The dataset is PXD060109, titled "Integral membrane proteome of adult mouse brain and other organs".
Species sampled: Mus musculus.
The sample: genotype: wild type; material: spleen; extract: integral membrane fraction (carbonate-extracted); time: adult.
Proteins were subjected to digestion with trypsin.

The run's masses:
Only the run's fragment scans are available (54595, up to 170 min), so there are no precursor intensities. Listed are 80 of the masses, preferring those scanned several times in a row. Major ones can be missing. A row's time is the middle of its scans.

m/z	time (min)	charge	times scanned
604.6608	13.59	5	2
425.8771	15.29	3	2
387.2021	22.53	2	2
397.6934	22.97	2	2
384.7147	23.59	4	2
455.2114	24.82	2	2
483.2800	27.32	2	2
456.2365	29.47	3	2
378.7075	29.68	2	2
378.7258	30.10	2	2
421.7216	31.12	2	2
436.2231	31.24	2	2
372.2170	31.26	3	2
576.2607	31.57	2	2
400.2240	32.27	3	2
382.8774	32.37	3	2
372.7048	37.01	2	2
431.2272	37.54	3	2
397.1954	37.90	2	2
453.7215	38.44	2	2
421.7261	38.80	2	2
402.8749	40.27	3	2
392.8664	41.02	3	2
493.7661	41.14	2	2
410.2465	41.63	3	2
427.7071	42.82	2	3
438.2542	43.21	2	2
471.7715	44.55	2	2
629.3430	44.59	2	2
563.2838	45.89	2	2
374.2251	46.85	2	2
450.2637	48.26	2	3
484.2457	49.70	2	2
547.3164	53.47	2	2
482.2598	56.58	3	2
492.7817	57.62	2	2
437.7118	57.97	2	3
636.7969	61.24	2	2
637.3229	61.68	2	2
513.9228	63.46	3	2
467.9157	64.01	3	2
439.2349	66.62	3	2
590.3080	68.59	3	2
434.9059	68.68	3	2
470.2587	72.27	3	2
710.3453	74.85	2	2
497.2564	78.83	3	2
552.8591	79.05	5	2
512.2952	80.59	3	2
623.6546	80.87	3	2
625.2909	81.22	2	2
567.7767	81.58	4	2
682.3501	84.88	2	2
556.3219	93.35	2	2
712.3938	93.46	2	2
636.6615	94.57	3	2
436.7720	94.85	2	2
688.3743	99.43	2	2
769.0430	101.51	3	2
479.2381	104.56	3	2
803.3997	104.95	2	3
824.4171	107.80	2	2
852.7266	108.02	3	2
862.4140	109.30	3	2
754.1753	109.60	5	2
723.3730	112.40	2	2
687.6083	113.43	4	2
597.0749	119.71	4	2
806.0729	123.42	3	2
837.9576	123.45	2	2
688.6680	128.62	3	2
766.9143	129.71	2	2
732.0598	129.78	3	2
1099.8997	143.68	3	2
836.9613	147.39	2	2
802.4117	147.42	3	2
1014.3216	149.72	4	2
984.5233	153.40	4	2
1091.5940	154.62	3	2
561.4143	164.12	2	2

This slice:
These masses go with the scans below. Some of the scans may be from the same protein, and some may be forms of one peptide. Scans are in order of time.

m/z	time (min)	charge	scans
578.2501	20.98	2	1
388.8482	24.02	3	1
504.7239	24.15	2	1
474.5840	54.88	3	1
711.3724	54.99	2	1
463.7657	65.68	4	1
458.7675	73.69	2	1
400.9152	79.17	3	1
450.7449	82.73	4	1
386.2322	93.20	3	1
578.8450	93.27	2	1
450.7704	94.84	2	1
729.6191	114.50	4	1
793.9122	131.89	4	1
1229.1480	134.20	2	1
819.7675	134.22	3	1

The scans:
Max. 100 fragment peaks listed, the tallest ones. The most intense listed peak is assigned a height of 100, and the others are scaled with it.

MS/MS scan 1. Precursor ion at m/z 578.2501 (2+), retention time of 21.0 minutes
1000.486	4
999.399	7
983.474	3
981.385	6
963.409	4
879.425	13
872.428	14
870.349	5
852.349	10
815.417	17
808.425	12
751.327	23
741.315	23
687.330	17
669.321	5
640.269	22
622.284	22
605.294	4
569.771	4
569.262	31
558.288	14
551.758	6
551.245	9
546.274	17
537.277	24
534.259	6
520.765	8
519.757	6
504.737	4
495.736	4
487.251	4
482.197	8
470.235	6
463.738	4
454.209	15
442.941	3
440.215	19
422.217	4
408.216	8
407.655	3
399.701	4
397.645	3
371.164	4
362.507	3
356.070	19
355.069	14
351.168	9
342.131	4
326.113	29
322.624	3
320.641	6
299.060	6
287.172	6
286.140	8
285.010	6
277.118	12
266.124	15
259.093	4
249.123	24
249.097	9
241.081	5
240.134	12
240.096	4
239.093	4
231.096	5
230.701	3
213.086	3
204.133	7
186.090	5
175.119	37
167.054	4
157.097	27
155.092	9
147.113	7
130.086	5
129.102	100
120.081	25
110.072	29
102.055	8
Peptide matches: {"GVEETADKC(+47.98)R": "good, 90%"}
Protein: 17-beta-hydroxysteroid dehydrogenase 13 (Hsd17b13, Q8VCR2)
Peak assignments:
E immonium	102.055
a2	129.102
b2	157.097
y1	175.119
b3	286.140
y5(2+)	320.641
y2	326.113
y6(2+)	371.164
y3	454.209
b9-H2O(2+)	482.197
b6-H2O	569.262
y5	640.269
y6	741.315
y7-H2O	852.349
y7	870.349
b9	981.385
y8	999.399

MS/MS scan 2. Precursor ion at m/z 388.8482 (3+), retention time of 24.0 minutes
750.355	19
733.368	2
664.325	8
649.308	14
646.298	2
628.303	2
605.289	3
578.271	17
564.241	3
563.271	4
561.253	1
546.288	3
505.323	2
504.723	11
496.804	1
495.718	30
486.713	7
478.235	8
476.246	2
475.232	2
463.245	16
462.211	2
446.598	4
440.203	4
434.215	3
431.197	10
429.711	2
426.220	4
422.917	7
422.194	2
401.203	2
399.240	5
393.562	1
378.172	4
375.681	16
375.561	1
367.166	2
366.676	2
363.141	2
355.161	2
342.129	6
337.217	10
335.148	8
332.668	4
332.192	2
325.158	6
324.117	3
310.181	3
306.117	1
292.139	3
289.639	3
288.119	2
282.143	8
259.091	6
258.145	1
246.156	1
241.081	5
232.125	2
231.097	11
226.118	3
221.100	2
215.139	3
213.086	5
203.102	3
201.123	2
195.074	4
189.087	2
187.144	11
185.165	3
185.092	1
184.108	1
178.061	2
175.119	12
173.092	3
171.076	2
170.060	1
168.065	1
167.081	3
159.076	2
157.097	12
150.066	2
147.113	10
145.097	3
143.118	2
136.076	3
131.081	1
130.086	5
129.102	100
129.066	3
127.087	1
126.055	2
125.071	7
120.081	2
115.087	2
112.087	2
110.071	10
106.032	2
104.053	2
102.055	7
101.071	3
Against scan 1, this peptide measures about 9.04 Da heavier. Recurring here: that scan's b2 and y1. Moved by the same mass, divided by the ion's charge: scan 1's y2 to 335.148, y3 to 463.245, y5 to 649.308, y5(2+) to 325.158, y6 to 750.355.
Peptide matches: {"GVEETADKC(+57.02)R": "firm, 99%"}
Protein: 17-beta-hydroxysteroid dehydrogenase 13 (Hsd17b13, Q8VCR2)
Peak assignments:
E immonium	102.055
R-NH3 immonium	112.087
a2	129.102
internal TA-CO	145.097
b2	157.097
internal TA	173.092
y1	175.119
internal ET-CO	203.102
internal ET-H2O	213.086
internal ET	231.097
y3(2+)	232.125
internal EE-H2O	241.081
a3	258.145
internal EE	259.091
internal TAD	288.119
y4(2+)	289.639
y5(2+)	325.158
y2	335.148
y6-H2O(2+)	366.676
y6-NH3(2+)	367.166
y6(2+)	375.681
y7-H2O(2+)	431.197
y7(2+)	440.203
y3	463.245
y8(2+)	504.723
y4	578.271
y5	649.308
y6	750.355

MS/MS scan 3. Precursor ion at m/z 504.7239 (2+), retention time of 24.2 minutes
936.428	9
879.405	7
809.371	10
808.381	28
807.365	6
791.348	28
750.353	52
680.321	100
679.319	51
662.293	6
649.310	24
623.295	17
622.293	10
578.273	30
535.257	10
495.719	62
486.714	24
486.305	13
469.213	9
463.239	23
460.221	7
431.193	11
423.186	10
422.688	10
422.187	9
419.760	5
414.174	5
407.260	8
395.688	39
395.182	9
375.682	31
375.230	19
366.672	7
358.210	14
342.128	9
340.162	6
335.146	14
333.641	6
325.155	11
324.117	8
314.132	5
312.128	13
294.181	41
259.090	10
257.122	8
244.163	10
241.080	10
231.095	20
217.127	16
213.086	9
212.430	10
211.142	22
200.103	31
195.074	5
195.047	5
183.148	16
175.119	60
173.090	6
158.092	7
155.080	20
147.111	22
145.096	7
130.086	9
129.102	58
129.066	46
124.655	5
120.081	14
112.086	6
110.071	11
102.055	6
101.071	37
Compared with scan 2, this peptide measures about 156.09 Da lighter. Recurring here: that scan's y1, y2, y3, y4, y5, y5(2+), y6 and y6(2+).
Peptide matches: {"EETADKC(+57.02)R": "firm, 99%"}
Protein: 17-beta-hydroxysteroid dehydrogenase 13 (Hsd17b13, Q8VCR2)
Peak assignments:
a1	102.055
R-NH3 immonium	112.086
y1-NH3	158.092
y1	175.119
a2	231.095
b2-H2O	241.080
b2	259.090
y5(2+)	325.155
y2	335.146
b3-H2O	342.128
y6-H2O(2+)	366.672
y6(2+)	375.682
y7-H2O(2+)	431.193
y3	463.239
p-H2O(2+)	495.719
y4	578.273
y5	649.310
y6	750.353
y7	879.405

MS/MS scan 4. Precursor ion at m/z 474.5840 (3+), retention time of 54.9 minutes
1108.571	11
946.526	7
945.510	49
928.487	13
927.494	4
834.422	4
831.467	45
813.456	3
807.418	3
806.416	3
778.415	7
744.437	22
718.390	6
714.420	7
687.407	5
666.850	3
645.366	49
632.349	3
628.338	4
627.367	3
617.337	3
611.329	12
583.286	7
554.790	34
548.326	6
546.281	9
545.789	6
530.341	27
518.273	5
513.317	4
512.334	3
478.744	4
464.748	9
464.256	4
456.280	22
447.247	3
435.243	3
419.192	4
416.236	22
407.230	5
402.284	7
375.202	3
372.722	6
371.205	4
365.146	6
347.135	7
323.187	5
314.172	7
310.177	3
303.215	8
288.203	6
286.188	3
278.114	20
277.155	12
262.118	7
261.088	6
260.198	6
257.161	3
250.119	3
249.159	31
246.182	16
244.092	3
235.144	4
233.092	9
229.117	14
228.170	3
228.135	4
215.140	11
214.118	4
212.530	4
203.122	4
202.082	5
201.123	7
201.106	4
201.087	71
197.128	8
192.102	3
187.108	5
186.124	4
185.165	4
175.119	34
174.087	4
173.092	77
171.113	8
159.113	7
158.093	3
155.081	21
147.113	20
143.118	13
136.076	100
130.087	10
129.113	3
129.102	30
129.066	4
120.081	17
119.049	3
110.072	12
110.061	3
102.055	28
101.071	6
Peptide matches: {"AEIYNSVDQVKR": "firm, 99%"}
Protein: 17-beta-hydroxysteroid dehydrogenase 13 (Hsd17b13, Q8VCR2)
Peak assignments:
Q immonium	101.071
E immonium	102.055
R immonium	129.113
Y immonium	136.076
y1-NH3	158.093
internal SV-CO	159.113
a2	173.092
internal NS-CO	174.087
y1	175.119
internal SV	187.108
b2	201.087
internal NS	202.082
internal QV	228.135
internal VK	228.170
internal DQ	244.092
internal IY-CO	249.159
internal YN-CO	250.119
y4-NH3(2+)	257.161
internal IY	277.155
internal YN	278.114
y2-NH3	286.188
y2	303.215
b3	314.172
y5(2+)	323.187
internal YNS-H2O	347.135
internal YNS	365.146
y6(2+)	372.722
y3	402.284
y7-H2O(2+)	407.230
y7(2+)	416.236
y8-H2O(2+)	464.256
y8-NH3(2+)	464.748
y4-H2O	512.334
y4-NH3	513.317
y4	530.341
y9-H2O(2+)	545.789
y9-NH3(2+)	546.281
y9(2+)	554.790
y10(2+)	611.329
y5-NH3	628.338
y5	645.366
y11-H2O(2+)	666.850
y6	744.437
y7-H2O	813.456
y7	831.467
y8-H2O	927.494
y8-NH3	928.487
y8	945.510
y9	1108.571

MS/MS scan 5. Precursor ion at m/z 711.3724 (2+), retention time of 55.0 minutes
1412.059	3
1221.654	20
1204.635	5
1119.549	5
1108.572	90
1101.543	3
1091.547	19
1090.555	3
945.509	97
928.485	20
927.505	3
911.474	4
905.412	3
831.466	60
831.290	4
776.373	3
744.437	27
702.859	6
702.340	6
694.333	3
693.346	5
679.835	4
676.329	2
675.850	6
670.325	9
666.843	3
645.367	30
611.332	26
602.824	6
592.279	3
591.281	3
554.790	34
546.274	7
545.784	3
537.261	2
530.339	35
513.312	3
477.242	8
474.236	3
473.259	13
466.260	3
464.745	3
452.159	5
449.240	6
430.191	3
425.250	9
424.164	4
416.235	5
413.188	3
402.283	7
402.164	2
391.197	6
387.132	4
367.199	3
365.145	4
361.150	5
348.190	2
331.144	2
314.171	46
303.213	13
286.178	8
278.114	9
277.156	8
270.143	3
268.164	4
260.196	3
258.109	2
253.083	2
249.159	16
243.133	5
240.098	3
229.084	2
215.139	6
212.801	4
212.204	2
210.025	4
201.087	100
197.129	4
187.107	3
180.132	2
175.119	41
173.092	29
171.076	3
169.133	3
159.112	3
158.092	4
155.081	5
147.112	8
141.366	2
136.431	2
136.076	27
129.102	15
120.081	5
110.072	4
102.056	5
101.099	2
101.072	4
The same neutral mass as scan 4, in a different charge state and at about the same time. Shared peaks include scan 4's y5, y6, y7, y7(2+), y8, y9, y9(2+) and y10(2+).
Peptide matches: {"AEIYNSVDQVKR": "firm, 99%"}
Protein: 17-beta-hydroxysteroid dehydrogenase 13 (Hsd17b13, Q8VCR2)
Peak assignments:
Q immonium	101.072
E immonium	102.056
Y immonium	136.076
y1-NH3	158.092
internal SV-CO	159.112
a2	173.092
y1	175.119
internal SV	187.107
b2	201.087
internal EI-CO	215.139
internal EI	243.133
internal IY-CO	249.159
internal IY	277.156
internal YN	278.114
a3	286.178
y2	303.213
b3	314.171
internal YNS	365.145
internal IYN	391.197
y3	402.283
y7(2+)	416.235
internal SVDQ	430.191
y8-NH3(2+)	464.745
y8(2+)	473.259
y4-NH3	513.312
y4	530.339
y9-H2O(2+)	545.784
y9-NH3(2+)	546.274
y9(2+)	554.790
b5	591.281
y10-NH3(2+)	602.824
y10(2+)	611.332
y5	645.367
y11-H2O(2+)	666.843
y11(2+)	675.850
p-NH3(2+)	702.859
y6	744.437
y7	831.466
y8-H2O	927.505
y8-NH3	928.485
y8	945.509
y9-H2O	1090.555
y9-NH3	1091.547
y9	1108.572
y10-NH3	1204.635
y10	1221.654

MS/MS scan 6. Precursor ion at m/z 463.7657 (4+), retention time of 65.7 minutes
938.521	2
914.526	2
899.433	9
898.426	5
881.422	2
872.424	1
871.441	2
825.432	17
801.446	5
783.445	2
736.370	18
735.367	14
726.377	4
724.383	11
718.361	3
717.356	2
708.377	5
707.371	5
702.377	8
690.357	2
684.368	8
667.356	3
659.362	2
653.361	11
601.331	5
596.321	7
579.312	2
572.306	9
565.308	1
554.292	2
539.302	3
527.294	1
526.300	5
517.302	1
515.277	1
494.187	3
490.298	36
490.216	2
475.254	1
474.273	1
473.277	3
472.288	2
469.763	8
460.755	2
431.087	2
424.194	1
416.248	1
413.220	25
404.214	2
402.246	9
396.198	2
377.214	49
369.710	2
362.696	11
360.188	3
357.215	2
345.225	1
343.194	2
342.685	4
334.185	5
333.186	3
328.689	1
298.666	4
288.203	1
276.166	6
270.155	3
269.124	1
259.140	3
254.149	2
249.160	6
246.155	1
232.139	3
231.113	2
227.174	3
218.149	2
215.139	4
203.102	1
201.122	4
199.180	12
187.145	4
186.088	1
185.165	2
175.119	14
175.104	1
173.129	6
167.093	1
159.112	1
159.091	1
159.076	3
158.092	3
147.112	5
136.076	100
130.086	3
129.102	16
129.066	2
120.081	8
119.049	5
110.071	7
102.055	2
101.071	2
Peptide matches: {"KSVTGQTVLITGAGHGIGR": "firm, 99%"}
Protein: 17-beta-hydroxysteroid dehydrogenase 13 (Hsd17b13, Q8VCR2)
Peak assignments:
Q immonium	101.071
H immonium	110.071
y1-NH3	158.092
y1	175.119
internal GAG	186.088
y2	232.139
y5(2+)	270.155
y6(2+)	298.666
y7(2+)	334.185
b7-H2O(2+)	342.685
y3	345.225
y8(2+)	362.696
y4	402.246
y9-H2O(2+)	404.214
y9(2+)	413.220
b4	416.248
y10-H2O(2+)	460.755
y10(2+)	469.763
b5	473.277
y11-H2O(2+)	517.302
y11(2+)	526.300
y5	539.302
y6	596.321
b6	601.331
y7	667.356
b7-H2O	684.368
b7	702.377
y8-NH3	707.371
y8	724.383
b8-H2O	783.445
b8	801.446
y9	825.432
b9	914.526
y10	938.521
Probably co-isolated: KLDTGGYYITTR [z=3] - y2 276.166, b3 357.215, y3 377.214, y4 490.298, b6 572.306, y5 653.361, b7 735.367, b8 898.426

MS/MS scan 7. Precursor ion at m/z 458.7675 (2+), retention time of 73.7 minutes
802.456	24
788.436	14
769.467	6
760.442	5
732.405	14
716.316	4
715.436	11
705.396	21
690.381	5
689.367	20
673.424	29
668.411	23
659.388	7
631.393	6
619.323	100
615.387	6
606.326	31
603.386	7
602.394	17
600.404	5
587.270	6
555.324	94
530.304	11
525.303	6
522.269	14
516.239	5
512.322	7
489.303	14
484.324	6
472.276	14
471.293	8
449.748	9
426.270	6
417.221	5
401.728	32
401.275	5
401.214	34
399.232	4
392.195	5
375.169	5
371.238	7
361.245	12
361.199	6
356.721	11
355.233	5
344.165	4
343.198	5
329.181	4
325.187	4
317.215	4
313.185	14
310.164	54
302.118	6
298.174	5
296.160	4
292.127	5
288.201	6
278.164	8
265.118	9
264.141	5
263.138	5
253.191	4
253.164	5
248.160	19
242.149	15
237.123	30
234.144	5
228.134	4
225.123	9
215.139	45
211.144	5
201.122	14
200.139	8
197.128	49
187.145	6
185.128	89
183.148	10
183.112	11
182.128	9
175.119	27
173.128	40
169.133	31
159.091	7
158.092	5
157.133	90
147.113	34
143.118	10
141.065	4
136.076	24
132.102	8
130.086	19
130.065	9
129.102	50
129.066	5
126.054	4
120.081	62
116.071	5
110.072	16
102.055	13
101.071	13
Peptide matches: {"ALLPSM(+15.99)LR": "firm, 99%"}
Protein: 17-beta-hydroxysteroid dehydrogenase 13 (Hsd17b13, Q8VCR2)
Peak assignments:
a2	157.133
y1-NH3	158.092
y1	175.119
b2	185.128
y5-CH4SO(2+)	278.164
y2	288.201
internal LPS	298.174
y5(2+)	310.164
y3-CH4SO	371.238
y4	522.269
y5-CH4SO	555.324
y5	619.323
y6-CH4SO	668.411
y6	732.405
Probably co-isolated: LRELFEADPER [z=3] - b3 399.232, y3 401.214, y4 516.239, b5 659.388, y6 716.316

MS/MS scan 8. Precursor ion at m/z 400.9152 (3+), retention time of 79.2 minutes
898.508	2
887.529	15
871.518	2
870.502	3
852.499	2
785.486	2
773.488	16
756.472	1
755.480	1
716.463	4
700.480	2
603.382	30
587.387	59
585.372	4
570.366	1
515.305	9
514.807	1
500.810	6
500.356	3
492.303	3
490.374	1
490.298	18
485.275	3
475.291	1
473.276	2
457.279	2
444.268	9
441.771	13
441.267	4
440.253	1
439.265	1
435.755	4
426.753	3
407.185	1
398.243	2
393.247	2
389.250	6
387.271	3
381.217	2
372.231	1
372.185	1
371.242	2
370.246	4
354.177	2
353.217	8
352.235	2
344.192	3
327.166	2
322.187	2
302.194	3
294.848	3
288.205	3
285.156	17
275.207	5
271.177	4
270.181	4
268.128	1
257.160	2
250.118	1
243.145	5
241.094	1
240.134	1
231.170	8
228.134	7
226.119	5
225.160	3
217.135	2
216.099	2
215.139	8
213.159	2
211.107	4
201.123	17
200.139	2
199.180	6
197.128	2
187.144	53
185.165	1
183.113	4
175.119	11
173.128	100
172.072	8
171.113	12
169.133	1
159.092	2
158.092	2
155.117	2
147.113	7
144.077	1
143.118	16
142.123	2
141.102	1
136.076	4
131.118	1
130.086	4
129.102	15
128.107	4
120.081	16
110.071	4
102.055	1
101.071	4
Peptide matches: {"SLINGILTNKK": "firm, 99%"}
Protein: 17-beta-hydroxysteroid dehydrogenase 13 (Hsd17b13, Q8VCR2)
Peak assignments:
y1-H2O	129.102
y1-NH3	130.086
internal GI-CO	143.118
internal NG-CO	144.077
y1	147.113
internal GI	171.113
internal NG	172.072
a2	173.128
b2-H2O	183.113
internal LT-CO	187.144
internal LT-H2O	197.128
internal IN-CO	200.139
b2	201.123
internal LT	215.139
internal TN	216.099
internal IN	228.134
internal NK	243.145
y2	275.207
internal ING	285.156
y5(2+)	302.194
internal TNK	344.192
y3-H2O	371.242
y3	389.250
y8-NH3(2+)	435.755
y8(2+)	444.268
a5	457.279
y4-NH3	473.276
b5	485.275
y4	490.298
y9(2+)	500.810
y5-H2O	585.372
y5	603.382
y6	716.463
y7-H2O	755.480
y7	773.488
y8-NH3	870.502
y8	887.529

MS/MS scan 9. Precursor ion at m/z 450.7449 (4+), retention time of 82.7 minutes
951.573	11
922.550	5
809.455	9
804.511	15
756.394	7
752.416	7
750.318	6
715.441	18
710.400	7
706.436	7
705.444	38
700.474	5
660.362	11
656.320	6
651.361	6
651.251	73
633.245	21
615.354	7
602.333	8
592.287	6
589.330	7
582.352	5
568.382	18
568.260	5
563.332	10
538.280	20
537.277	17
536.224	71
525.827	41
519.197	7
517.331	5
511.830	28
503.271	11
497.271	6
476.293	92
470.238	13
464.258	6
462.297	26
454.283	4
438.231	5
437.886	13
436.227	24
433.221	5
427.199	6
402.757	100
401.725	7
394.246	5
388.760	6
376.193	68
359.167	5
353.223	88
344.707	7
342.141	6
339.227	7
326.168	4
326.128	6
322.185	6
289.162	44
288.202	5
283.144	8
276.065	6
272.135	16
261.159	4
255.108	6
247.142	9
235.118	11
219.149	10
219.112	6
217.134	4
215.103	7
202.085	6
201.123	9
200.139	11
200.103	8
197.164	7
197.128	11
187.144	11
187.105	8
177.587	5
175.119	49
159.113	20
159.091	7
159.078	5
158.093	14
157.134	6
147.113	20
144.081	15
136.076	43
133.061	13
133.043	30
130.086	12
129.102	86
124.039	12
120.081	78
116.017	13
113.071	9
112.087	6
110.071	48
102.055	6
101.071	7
Peptide matches: {"KLGAVVHVFVVDC(+57.02)SNR": "firm, 99%"}
Protein: 17-beta-hydroxysteroid dehydrogenase 13 (Hsd17b13, Q8VCR2)
Peak assignments:
H immonium	110.071
R-NH3 immonium	112.087
F immonium	120.081
C(cam) immonium	133.043
y1-NH3	158.093
y1	175.119
internal VD-CO	187.105
internal VD	215.103
internal VF-CO	219.149
internal VF	247.142
y2-NH3	272.135
internal DC(+57.02)	276.065
y2	289.162
y5(2+)	326.128
b7-NH3(2+)	344.707
b7(2+)	353.223
y3-NH3	359.167
y3	376.193
b8-NH3(2+)	394.246
b8(2+)	402.757
b9(2+)	476.293
y4-NH3	519.197
b10(2+)	525.827
y4	536.224
b6	568.382
y5-H2O	633.245
y5	651.251
b7	705.444
y6	750.318
b8	804.511
b9	951.573

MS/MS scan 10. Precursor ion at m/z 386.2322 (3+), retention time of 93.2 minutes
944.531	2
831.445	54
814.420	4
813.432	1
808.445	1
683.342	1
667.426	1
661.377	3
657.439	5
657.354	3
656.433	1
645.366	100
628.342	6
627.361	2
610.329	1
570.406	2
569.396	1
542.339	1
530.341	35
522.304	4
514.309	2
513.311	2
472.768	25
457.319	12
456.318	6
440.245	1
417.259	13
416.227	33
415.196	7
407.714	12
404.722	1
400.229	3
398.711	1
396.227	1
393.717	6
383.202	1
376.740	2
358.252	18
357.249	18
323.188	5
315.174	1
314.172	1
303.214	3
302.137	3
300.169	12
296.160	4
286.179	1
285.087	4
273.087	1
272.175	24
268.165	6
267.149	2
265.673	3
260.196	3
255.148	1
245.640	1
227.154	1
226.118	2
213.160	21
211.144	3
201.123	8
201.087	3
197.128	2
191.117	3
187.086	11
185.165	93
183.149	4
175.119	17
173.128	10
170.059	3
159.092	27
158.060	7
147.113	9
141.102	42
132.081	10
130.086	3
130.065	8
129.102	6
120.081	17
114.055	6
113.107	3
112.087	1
Peptide matches: {"LVLWDINKR": "firm, 99%"}
Protein: 17-beta-hydroxysteroid dehydrogenase 13 (Hsd17b13, Q8VCR2)
Peak assignments:
R-NH3 immonium	112.087
W immonium	159.092
y1	175.119
a2	185.165
b2	213.160
y4(2+)	265.673
internal LW-CO	272.175
internal LW	300.169
y2	303.214
y5(2+)	323.188
y3-NH3	400.229
y6-NH3(2+)	407.714
internal LWD	415.196
y6(2+)	416.227
y3	417.259
y7(2+)	472.768
y4-NH3	513.311
y8(2+)	522.304
y4	530.341
y5-NH3	628.342
y5	645.366
y6-H2O	813.432
y6-NH3	814.420
y6	831.445
y7	944.531

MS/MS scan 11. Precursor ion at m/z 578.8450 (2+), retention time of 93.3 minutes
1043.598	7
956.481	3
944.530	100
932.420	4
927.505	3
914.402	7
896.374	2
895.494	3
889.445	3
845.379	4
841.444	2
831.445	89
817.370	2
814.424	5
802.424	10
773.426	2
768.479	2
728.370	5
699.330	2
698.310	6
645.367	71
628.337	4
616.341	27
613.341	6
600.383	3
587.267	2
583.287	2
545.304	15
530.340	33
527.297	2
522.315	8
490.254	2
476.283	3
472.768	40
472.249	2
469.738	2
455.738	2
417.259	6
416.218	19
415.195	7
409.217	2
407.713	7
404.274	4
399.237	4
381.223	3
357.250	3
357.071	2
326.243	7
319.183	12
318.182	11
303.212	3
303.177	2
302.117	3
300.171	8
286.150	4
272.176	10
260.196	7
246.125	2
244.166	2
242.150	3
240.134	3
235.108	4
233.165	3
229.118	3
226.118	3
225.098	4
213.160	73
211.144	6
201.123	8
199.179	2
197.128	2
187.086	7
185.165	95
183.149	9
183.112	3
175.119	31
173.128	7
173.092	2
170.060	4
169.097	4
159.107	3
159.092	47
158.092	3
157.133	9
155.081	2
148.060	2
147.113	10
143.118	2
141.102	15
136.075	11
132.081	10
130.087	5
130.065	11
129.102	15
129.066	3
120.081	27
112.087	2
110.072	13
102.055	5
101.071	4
The same neutral mass as scan 10, at another charge and at about the same time. Recurring here: that scan's y1, y2, y3, y4, y5, y6, y7 and y7(2+).
Peptide matches: {"LVLWDINKR": "firm, 99%"}
Protein: 17-beta-hydroxysteroid dehydrogenase 13 (Hsd17b13, Q8VCR2)
Peak assignments:
R-NH3 immonium	112.087
y1-NH3	158.092
W immonium	159.092
y1	175.119
a2	185.165
b2	213.160
internal DI	229.118
internal LW-CO	272.176
internal LW	300.171
y2	303.212
b3	326.243
internal VLW	399.237
y6-NH3(2+)	407.713
internal LWD	415.195
y3	417.259
y7(2+)	472.768
y4	530.340
y5-NH3	628.337
y5	645.367
y6-NH3	814.424
y6	831.445
y7-NH3	927.505
y7	944.530
y8	1043.598
Probably co-isolated: ISAHSSDFSWAELQR [z=3] - b2 201.123, y2 303.177, b4 409.217, y4 545.304, y5 616.341, b7 698.310, y6 802.424, b8 845.379, y7 889.445

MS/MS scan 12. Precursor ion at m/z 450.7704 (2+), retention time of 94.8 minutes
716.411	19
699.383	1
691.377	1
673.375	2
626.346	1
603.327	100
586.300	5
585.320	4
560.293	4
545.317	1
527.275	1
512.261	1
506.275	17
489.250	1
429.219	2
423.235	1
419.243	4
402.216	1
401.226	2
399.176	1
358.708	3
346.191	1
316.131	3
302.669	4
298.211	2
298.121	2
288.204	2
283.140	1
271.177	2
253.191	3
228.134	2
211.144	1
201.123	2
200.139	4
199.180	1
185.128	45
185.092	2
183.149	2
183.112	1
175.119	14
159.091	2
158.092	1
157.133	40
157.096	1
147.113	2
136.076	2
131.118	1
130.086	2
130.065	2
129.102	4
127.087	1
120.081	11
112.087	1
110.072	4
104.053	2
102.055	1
Compared with scan 7, this peptide measures about 15.99 Da lighter. The peaks in common include scan 7's b2, y1 and y2. Shifted by that mass: scan 7's y4 to 506.275, y5 to 603.327, y6 to 716.411.
Peptide matches: {"ALLPSMLR": "firm, 99%"}
Protein: 17-beta-hydroxysteroid dehydrogenase 13 (Hsd17b13, Q8VCR2)
Peak assignments:
M immonium	104.053
R-NH3 immonium	112.087
internal PS-CO	157.096
a2	157.133
y1-NH3	158.092
y1	175.119
internal LP-CO	183.149
internal PS	185.092
b2	185.128
internal LP	211.144
y2-NH3	271.177
y2	288.204
internal PSM-H2O	298.121
b3	298.211
internal PSM	316.131
y6(2+)	358.708
y3-NH3	402.216
y3	419.243
internal LPSM	429.219
y4-NH3	489.250
y4	506.275
y5-H2O	585.320
y5-NH3	586.300
y5	603.327
y6-NH3	699.383
y6	716.411

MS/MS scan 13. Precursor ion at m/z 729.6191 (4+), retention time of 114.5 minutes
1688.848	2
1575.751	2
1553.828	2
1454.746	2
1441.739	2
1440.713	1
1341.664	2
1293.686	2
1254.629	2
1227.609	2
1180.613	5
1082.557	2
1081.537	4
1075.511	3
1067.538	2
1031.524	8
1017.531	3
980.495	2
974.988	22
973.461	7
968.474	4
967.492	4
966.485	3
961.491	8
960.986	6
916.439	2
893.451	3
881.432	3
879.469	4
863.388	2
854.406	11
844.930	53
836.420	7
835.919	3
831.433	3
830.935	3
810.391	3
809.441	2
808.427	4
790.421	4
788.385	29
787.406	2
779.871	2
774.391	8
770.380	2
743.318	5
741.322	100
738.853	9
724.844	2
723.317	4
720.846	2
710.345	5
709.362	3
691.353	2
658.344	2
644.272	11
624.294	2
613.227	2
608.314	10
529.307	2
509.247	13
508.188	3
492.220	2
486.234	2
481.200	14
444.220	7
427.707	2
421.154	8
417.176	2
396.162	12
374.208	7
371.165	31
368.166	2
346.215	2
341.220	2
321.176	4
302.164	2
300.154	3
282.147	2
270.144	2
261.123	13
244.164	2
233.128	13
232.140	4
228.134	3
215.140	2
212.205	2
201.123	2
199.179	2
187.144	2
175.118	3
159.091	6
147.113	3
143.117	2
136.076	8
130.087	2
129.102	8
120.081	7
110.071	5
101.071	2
Peptide matches: {"NSGHIVTVASVC(+57.02)GHGVIPYLIPYC(+57.02)SSK": "firm, 99%"}
Protein: 17-beta-hydroxysteroid dehydrogenase 13 (Hsd17b13, Q8VCR2)
Peak assignments:
H immonium	110.071
y1-H2O	129.102
y1-NH3	130.087
Y immonium	136.076
y1	147.113
internal VT	201.123
internal PY-CO	233.128
internal PY	261.123
y3	321.176
a4	368.166
y6(2+)	371.165
internal IPY	374.208
b4	396.162
internal PYC(+57.02)	421.154
y7(2+)	427.707
y4	481.200
b5-NH3	492.220
internal PYC(+57.02)S	508.188
b5	509.247
b6	608.314
y5	644.272
b7-H2O	691.353
b7	709.362
b14(2+)	710.345
y6-H2O	723.317
b15(2+)	738.853
y6	741.322
b16-NH3(2+)	779.871
b16(2+)	788.385
b8-H2O	790.421
b8	808.427
b17-H2O(2+)	835.919
b17-NH3(2+)	836.420
b17(2+)	844.930
y7	854.406
b9	879.469
b18(2+)	893.451
y8	967.492
b19(2+)	974.988
b20(2+)	1031.524
y10	1227.609
b25(2+)	1341.664
b16	1575.751
b17	1688.848

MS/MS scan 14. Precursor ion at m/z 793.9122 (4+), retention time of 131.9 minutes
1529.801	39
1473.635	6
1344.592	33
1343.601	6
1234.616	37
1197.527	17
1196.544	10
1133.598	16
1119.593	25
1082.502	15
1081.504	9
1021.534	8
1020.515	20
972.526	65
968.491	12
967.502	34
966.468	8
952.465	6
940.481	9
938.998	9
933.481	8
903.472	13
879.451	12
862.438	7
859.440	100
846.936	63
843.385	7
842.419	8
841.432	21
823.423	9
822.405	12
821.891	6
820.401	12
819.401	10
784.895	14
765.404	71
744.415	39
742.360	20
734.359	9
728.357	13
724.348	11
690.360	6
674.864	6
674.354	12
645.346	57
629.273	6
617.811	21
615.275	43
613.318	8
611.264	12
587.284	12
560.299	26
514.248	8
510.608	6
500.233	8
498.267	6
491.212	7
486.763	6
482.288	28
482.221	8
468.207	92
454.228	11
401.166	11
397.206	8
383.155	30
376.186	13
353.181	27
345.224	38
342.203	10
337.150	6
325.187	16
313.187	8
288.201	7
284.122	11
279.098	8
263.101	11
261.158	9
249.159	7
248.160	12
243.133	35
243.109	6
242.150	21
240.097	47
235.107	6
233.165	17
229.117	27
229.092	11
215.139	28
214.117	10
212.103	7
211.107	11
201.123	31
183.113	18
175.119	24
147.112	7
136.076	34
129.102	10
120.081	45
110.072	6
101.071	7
Peptide matches: {"EVGDVEIVVNNAGAIYPADLLSAKDEEITK": "firm, 99%"}
Protein: 17-beta-hydroxysteroid dehydrogenase 13 (Hsd17b13, Q8VCR2)
Peak assignments:
y1-H2O	129.102
Y immonium	136.076
y1	147.112
a2	201.123
b2-H2O	211.107
b2	229.117
internal GAI	242.150
internal NAG	243.109
y2	248.160
internal PAD	284.122
internal VVN	313.187
internal VEI	342.203
b4-H2O	383.155
internal PADL	397.206
b4	401.166
b5-H2O	482.221
b5	500.233
y14(3+)	510.608
b6-H2O	611.264
b6	629.273
y18(3+)	645.346
b7-H2O	724.348
y6	734.359
b7	742.360
y14(2+)	765.404
b8-H2O	823.423
b8	841.432
y15(2+)	846.936
y7	862.438
y16(2+)	903.472
y8	933.481
y17(2+)	938.998
b9	940.481
y18(2+)	967.502
y9	1020.515
y10	1133.598
y14	1529.801

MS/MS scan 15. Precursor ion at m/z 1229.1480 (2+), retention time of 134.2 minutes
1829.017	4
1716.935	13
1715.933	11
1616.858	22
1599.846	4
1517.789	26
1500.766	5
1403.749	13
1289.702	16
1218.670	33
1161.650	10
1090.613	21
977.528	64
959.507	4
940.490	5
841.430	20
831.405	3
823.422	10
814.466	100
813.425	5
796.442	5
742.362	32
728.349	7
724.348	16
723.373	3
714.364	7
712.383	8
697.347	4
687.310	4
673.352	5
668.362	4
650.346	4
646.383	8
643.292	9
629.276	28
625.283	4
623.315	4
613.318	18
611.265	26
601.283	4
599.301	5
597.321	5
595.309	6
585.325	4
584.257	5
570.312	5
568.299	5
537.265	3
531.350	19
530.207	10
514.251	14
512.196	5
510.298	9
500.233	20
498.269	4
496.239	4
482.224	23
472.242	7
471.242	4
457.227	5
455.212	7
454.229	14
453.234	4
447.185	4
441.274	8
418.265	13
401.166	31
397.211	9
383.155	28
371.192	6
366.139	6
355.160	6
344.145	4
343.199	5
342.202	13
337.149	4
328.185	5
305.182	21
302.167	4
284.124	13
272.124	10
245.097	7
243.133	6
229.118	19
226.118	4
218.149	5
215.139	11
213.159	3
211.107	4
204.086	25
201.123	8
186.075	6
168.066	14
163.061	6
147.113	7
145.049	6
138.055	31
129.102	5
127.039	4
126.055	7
Compared with scan 14, the neutral mass is about 715.34 Da lighter. The peaks in common include that scan's b2, b4, b5, b6, b7, b8, b9 and y1. Shifted by that mass: that scan's y8 to 218.149 (y2 here), y9 to 305.182 (y3 here), y10 to 418.265 (y4 here), y14 to 814.466 (y8 here).
Peptide matches: {"EVGDVEIVVNNAGAIYPADLLSAK": "firm, 99%"}
Protein: 17-beta-hydroxysteroid dehydrogenase 13 (Hsd17b13, Q8VCR2)
Peak assignments:
y1-H2O	129.102
y1	147.113
a2	201.123
b2-H2O	211.107
internal IV	213.159
internal EI-CO	215.139
y2	218.149
b2	229.118
internal EI	243.133
internal VGD	272.124
internal PAD	284.124
y3	305.182
internal VEI	342.202
internal DVE	344.145
internal VGDV	371.192
b4-H2O	383.155
b4	401.166
y4	418.265
internal YPAD	447.185
internal DVEI	457.227
a5	472.242
b5-H2O	482.224
b5	500.233
y5	531.350
internal PADLLS	597.321
a6	601.283
b6-H2O	611.265
b6	629.276
a7	714.364
b7-H2O	724.348
b7	742.362
y8	814.466
b8-H2O	823.422
b8	841.430
b9	940.490
y9	977.528
y10	1090.613
y11	1161.650
y12	1218.670
y13	1289.702
y14	1403.749
y15-NH3	1500.766
y15	1517.789
y16-NH3	1599.846
y16	1616.858
y17	1715.933
y17 iso1	1716.935
y18	1829.017

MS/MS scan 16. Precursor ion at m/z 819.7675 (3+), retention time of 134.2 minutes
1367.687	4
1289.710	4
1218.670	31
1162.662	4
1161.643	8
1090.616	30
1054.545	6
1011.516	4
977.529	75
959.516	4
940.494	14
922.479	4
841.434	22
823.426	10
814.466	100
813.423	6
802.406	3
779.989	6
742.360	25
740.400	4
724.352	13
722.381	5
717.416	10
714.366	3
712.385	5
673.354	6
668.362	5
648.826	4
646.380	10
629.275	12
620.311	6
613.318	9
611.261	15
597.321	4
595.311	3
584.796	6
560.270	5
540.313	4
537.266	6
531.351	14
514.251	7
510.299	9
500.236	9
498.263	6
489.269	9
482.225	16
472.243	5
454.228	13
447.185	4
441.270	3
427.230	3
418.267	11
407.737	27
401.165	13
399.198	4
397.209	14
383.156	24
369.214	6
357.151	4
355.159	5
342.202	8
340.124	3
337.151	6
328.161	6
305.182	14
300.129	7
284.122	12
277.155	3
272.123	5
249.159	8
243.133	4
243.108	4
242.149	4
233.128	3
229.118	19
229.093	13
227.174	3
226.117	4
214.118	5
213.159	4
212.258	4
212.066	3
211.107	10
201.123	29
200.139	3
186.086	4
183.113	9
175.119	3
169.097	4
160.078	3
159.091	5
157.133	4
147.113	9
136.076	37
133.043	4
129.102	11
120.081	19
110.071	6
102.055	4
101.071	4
Same neutral mass as scan 15, in a different charge state and at about the same time. Recurring here: scan 15's y4, y5, y8, y9, y10, y11, y12 and y13.
Peptide matches: {"EVGDVEIVVNNAGAIYPADLLSAK": "firm, 99%"}
Protein: 17-beta-hydroxysteroid dehydrogenase 13 (Hsd17b13, Q8VCR2)
Peak assignments:
a1	102.055
y1-H2O	129.102
Y immonium	136.076
y1	147.113
internal PA	169.097
internal NA	186.086
y2-H2O	200.139
a2	201.123
b2-H2O	211.107
internal IV	213.159
internal VN	214.118
internal LL	227.174
internal NN	229.093
b2	229.118
internal GAI	242.149
internal NAG	243.108
internal EI	243.133
internal IY-CO	249.159
internal VGD	272.123
internal IY	277.155
internal PAD	284.122
internal NNA	300.129
y3	305.182
internal VNN	328.161
internal VEI	342.202
internal NNAG	357.151
b4-H2O	383.156
internal PADL	397.209
internal VNNA	399.198
b4	401.165
y8(2+)	407.737
y4	418.267
internal VVNN	427.230
internal VEIV	441.270
internal YPAD	447.185
a5	472.243
b5-H2O	482.225
y9(2+)	489.269
b5	500.236
y5	531.351
internal PADLLS	597.321
b6-H2O	611.261
b6	629.275
y6	646.380
a7	714.366
y7	717.416
b7-H2O	724.352
b7	742.360
y8	814.466
b8-H2O	823.426
b8	841.434
b9-H2O	922.479
b9	940.494
y9-H2O	959.516
y9	977.529
b10	1054.545
y10	1090.616
y11	1161.643
y12	1218.670
y13	1289.710
b14	1367.687

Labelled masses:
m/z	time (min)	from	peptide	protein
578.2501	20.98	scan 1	GVEETADKC(+47.98)R	Hsd17b13
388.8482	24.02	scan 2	GVEETADKC(+57.02)R	Hsd17b13
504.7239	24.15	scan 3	EETADKC(+57.02)R	Hsd17b13
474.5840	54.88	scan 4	AEIYNSVDQVKR	Hsd17b13
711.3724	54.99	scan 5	AEIYNSVDQVKR	Hsd17b13
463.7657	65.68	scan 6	KSVTGQTVLITGAGHGIGR	Hsd17b13
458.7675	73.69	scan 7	ALLPSM(+15.99)LR	Hsd17b13
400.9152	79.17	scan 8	SLINGILTNKK	Hsd17b13
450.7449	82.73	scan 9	KLGAVVHVFVVDC(+57.02)SNR	Hsd17b13
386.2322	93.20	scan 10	LVLWDINKR	Hsd17b13
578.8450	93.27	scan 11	LVLWDINKR	Hsd17b13
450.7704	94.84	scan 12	ALLPSMLR	Hsd17b13
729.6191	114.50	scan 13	NSGHIVTVASVC(+57.02)GHGVIPYLIPYC(+57.02)SSK	Hsd17b13
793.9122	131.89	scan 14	EVGDVEIVVNNAGAIYPADLLSAKDEEITK	Hsd17b13
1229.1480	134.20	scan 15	EVGDVEIVVNNAGAIYPADLLSAK	Hsd17b13
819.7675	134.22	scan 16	EVGDVEIVVNNAGAIYPADLLSAK	Hsd17b13

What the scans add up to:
- Scans 1, 2, 3, 4, 5, 6, 7, 8, 9, 10, 11, 12, 13, 14, 15 and 16: 11 peptides of 17-beta-hydroxysteroid dehydrogenase 13 (Hsd17b13, Q8VCR2). These scans cover residues 32-50, 63-139, 154-161, 163-189 and 245-255 of its 304 residues.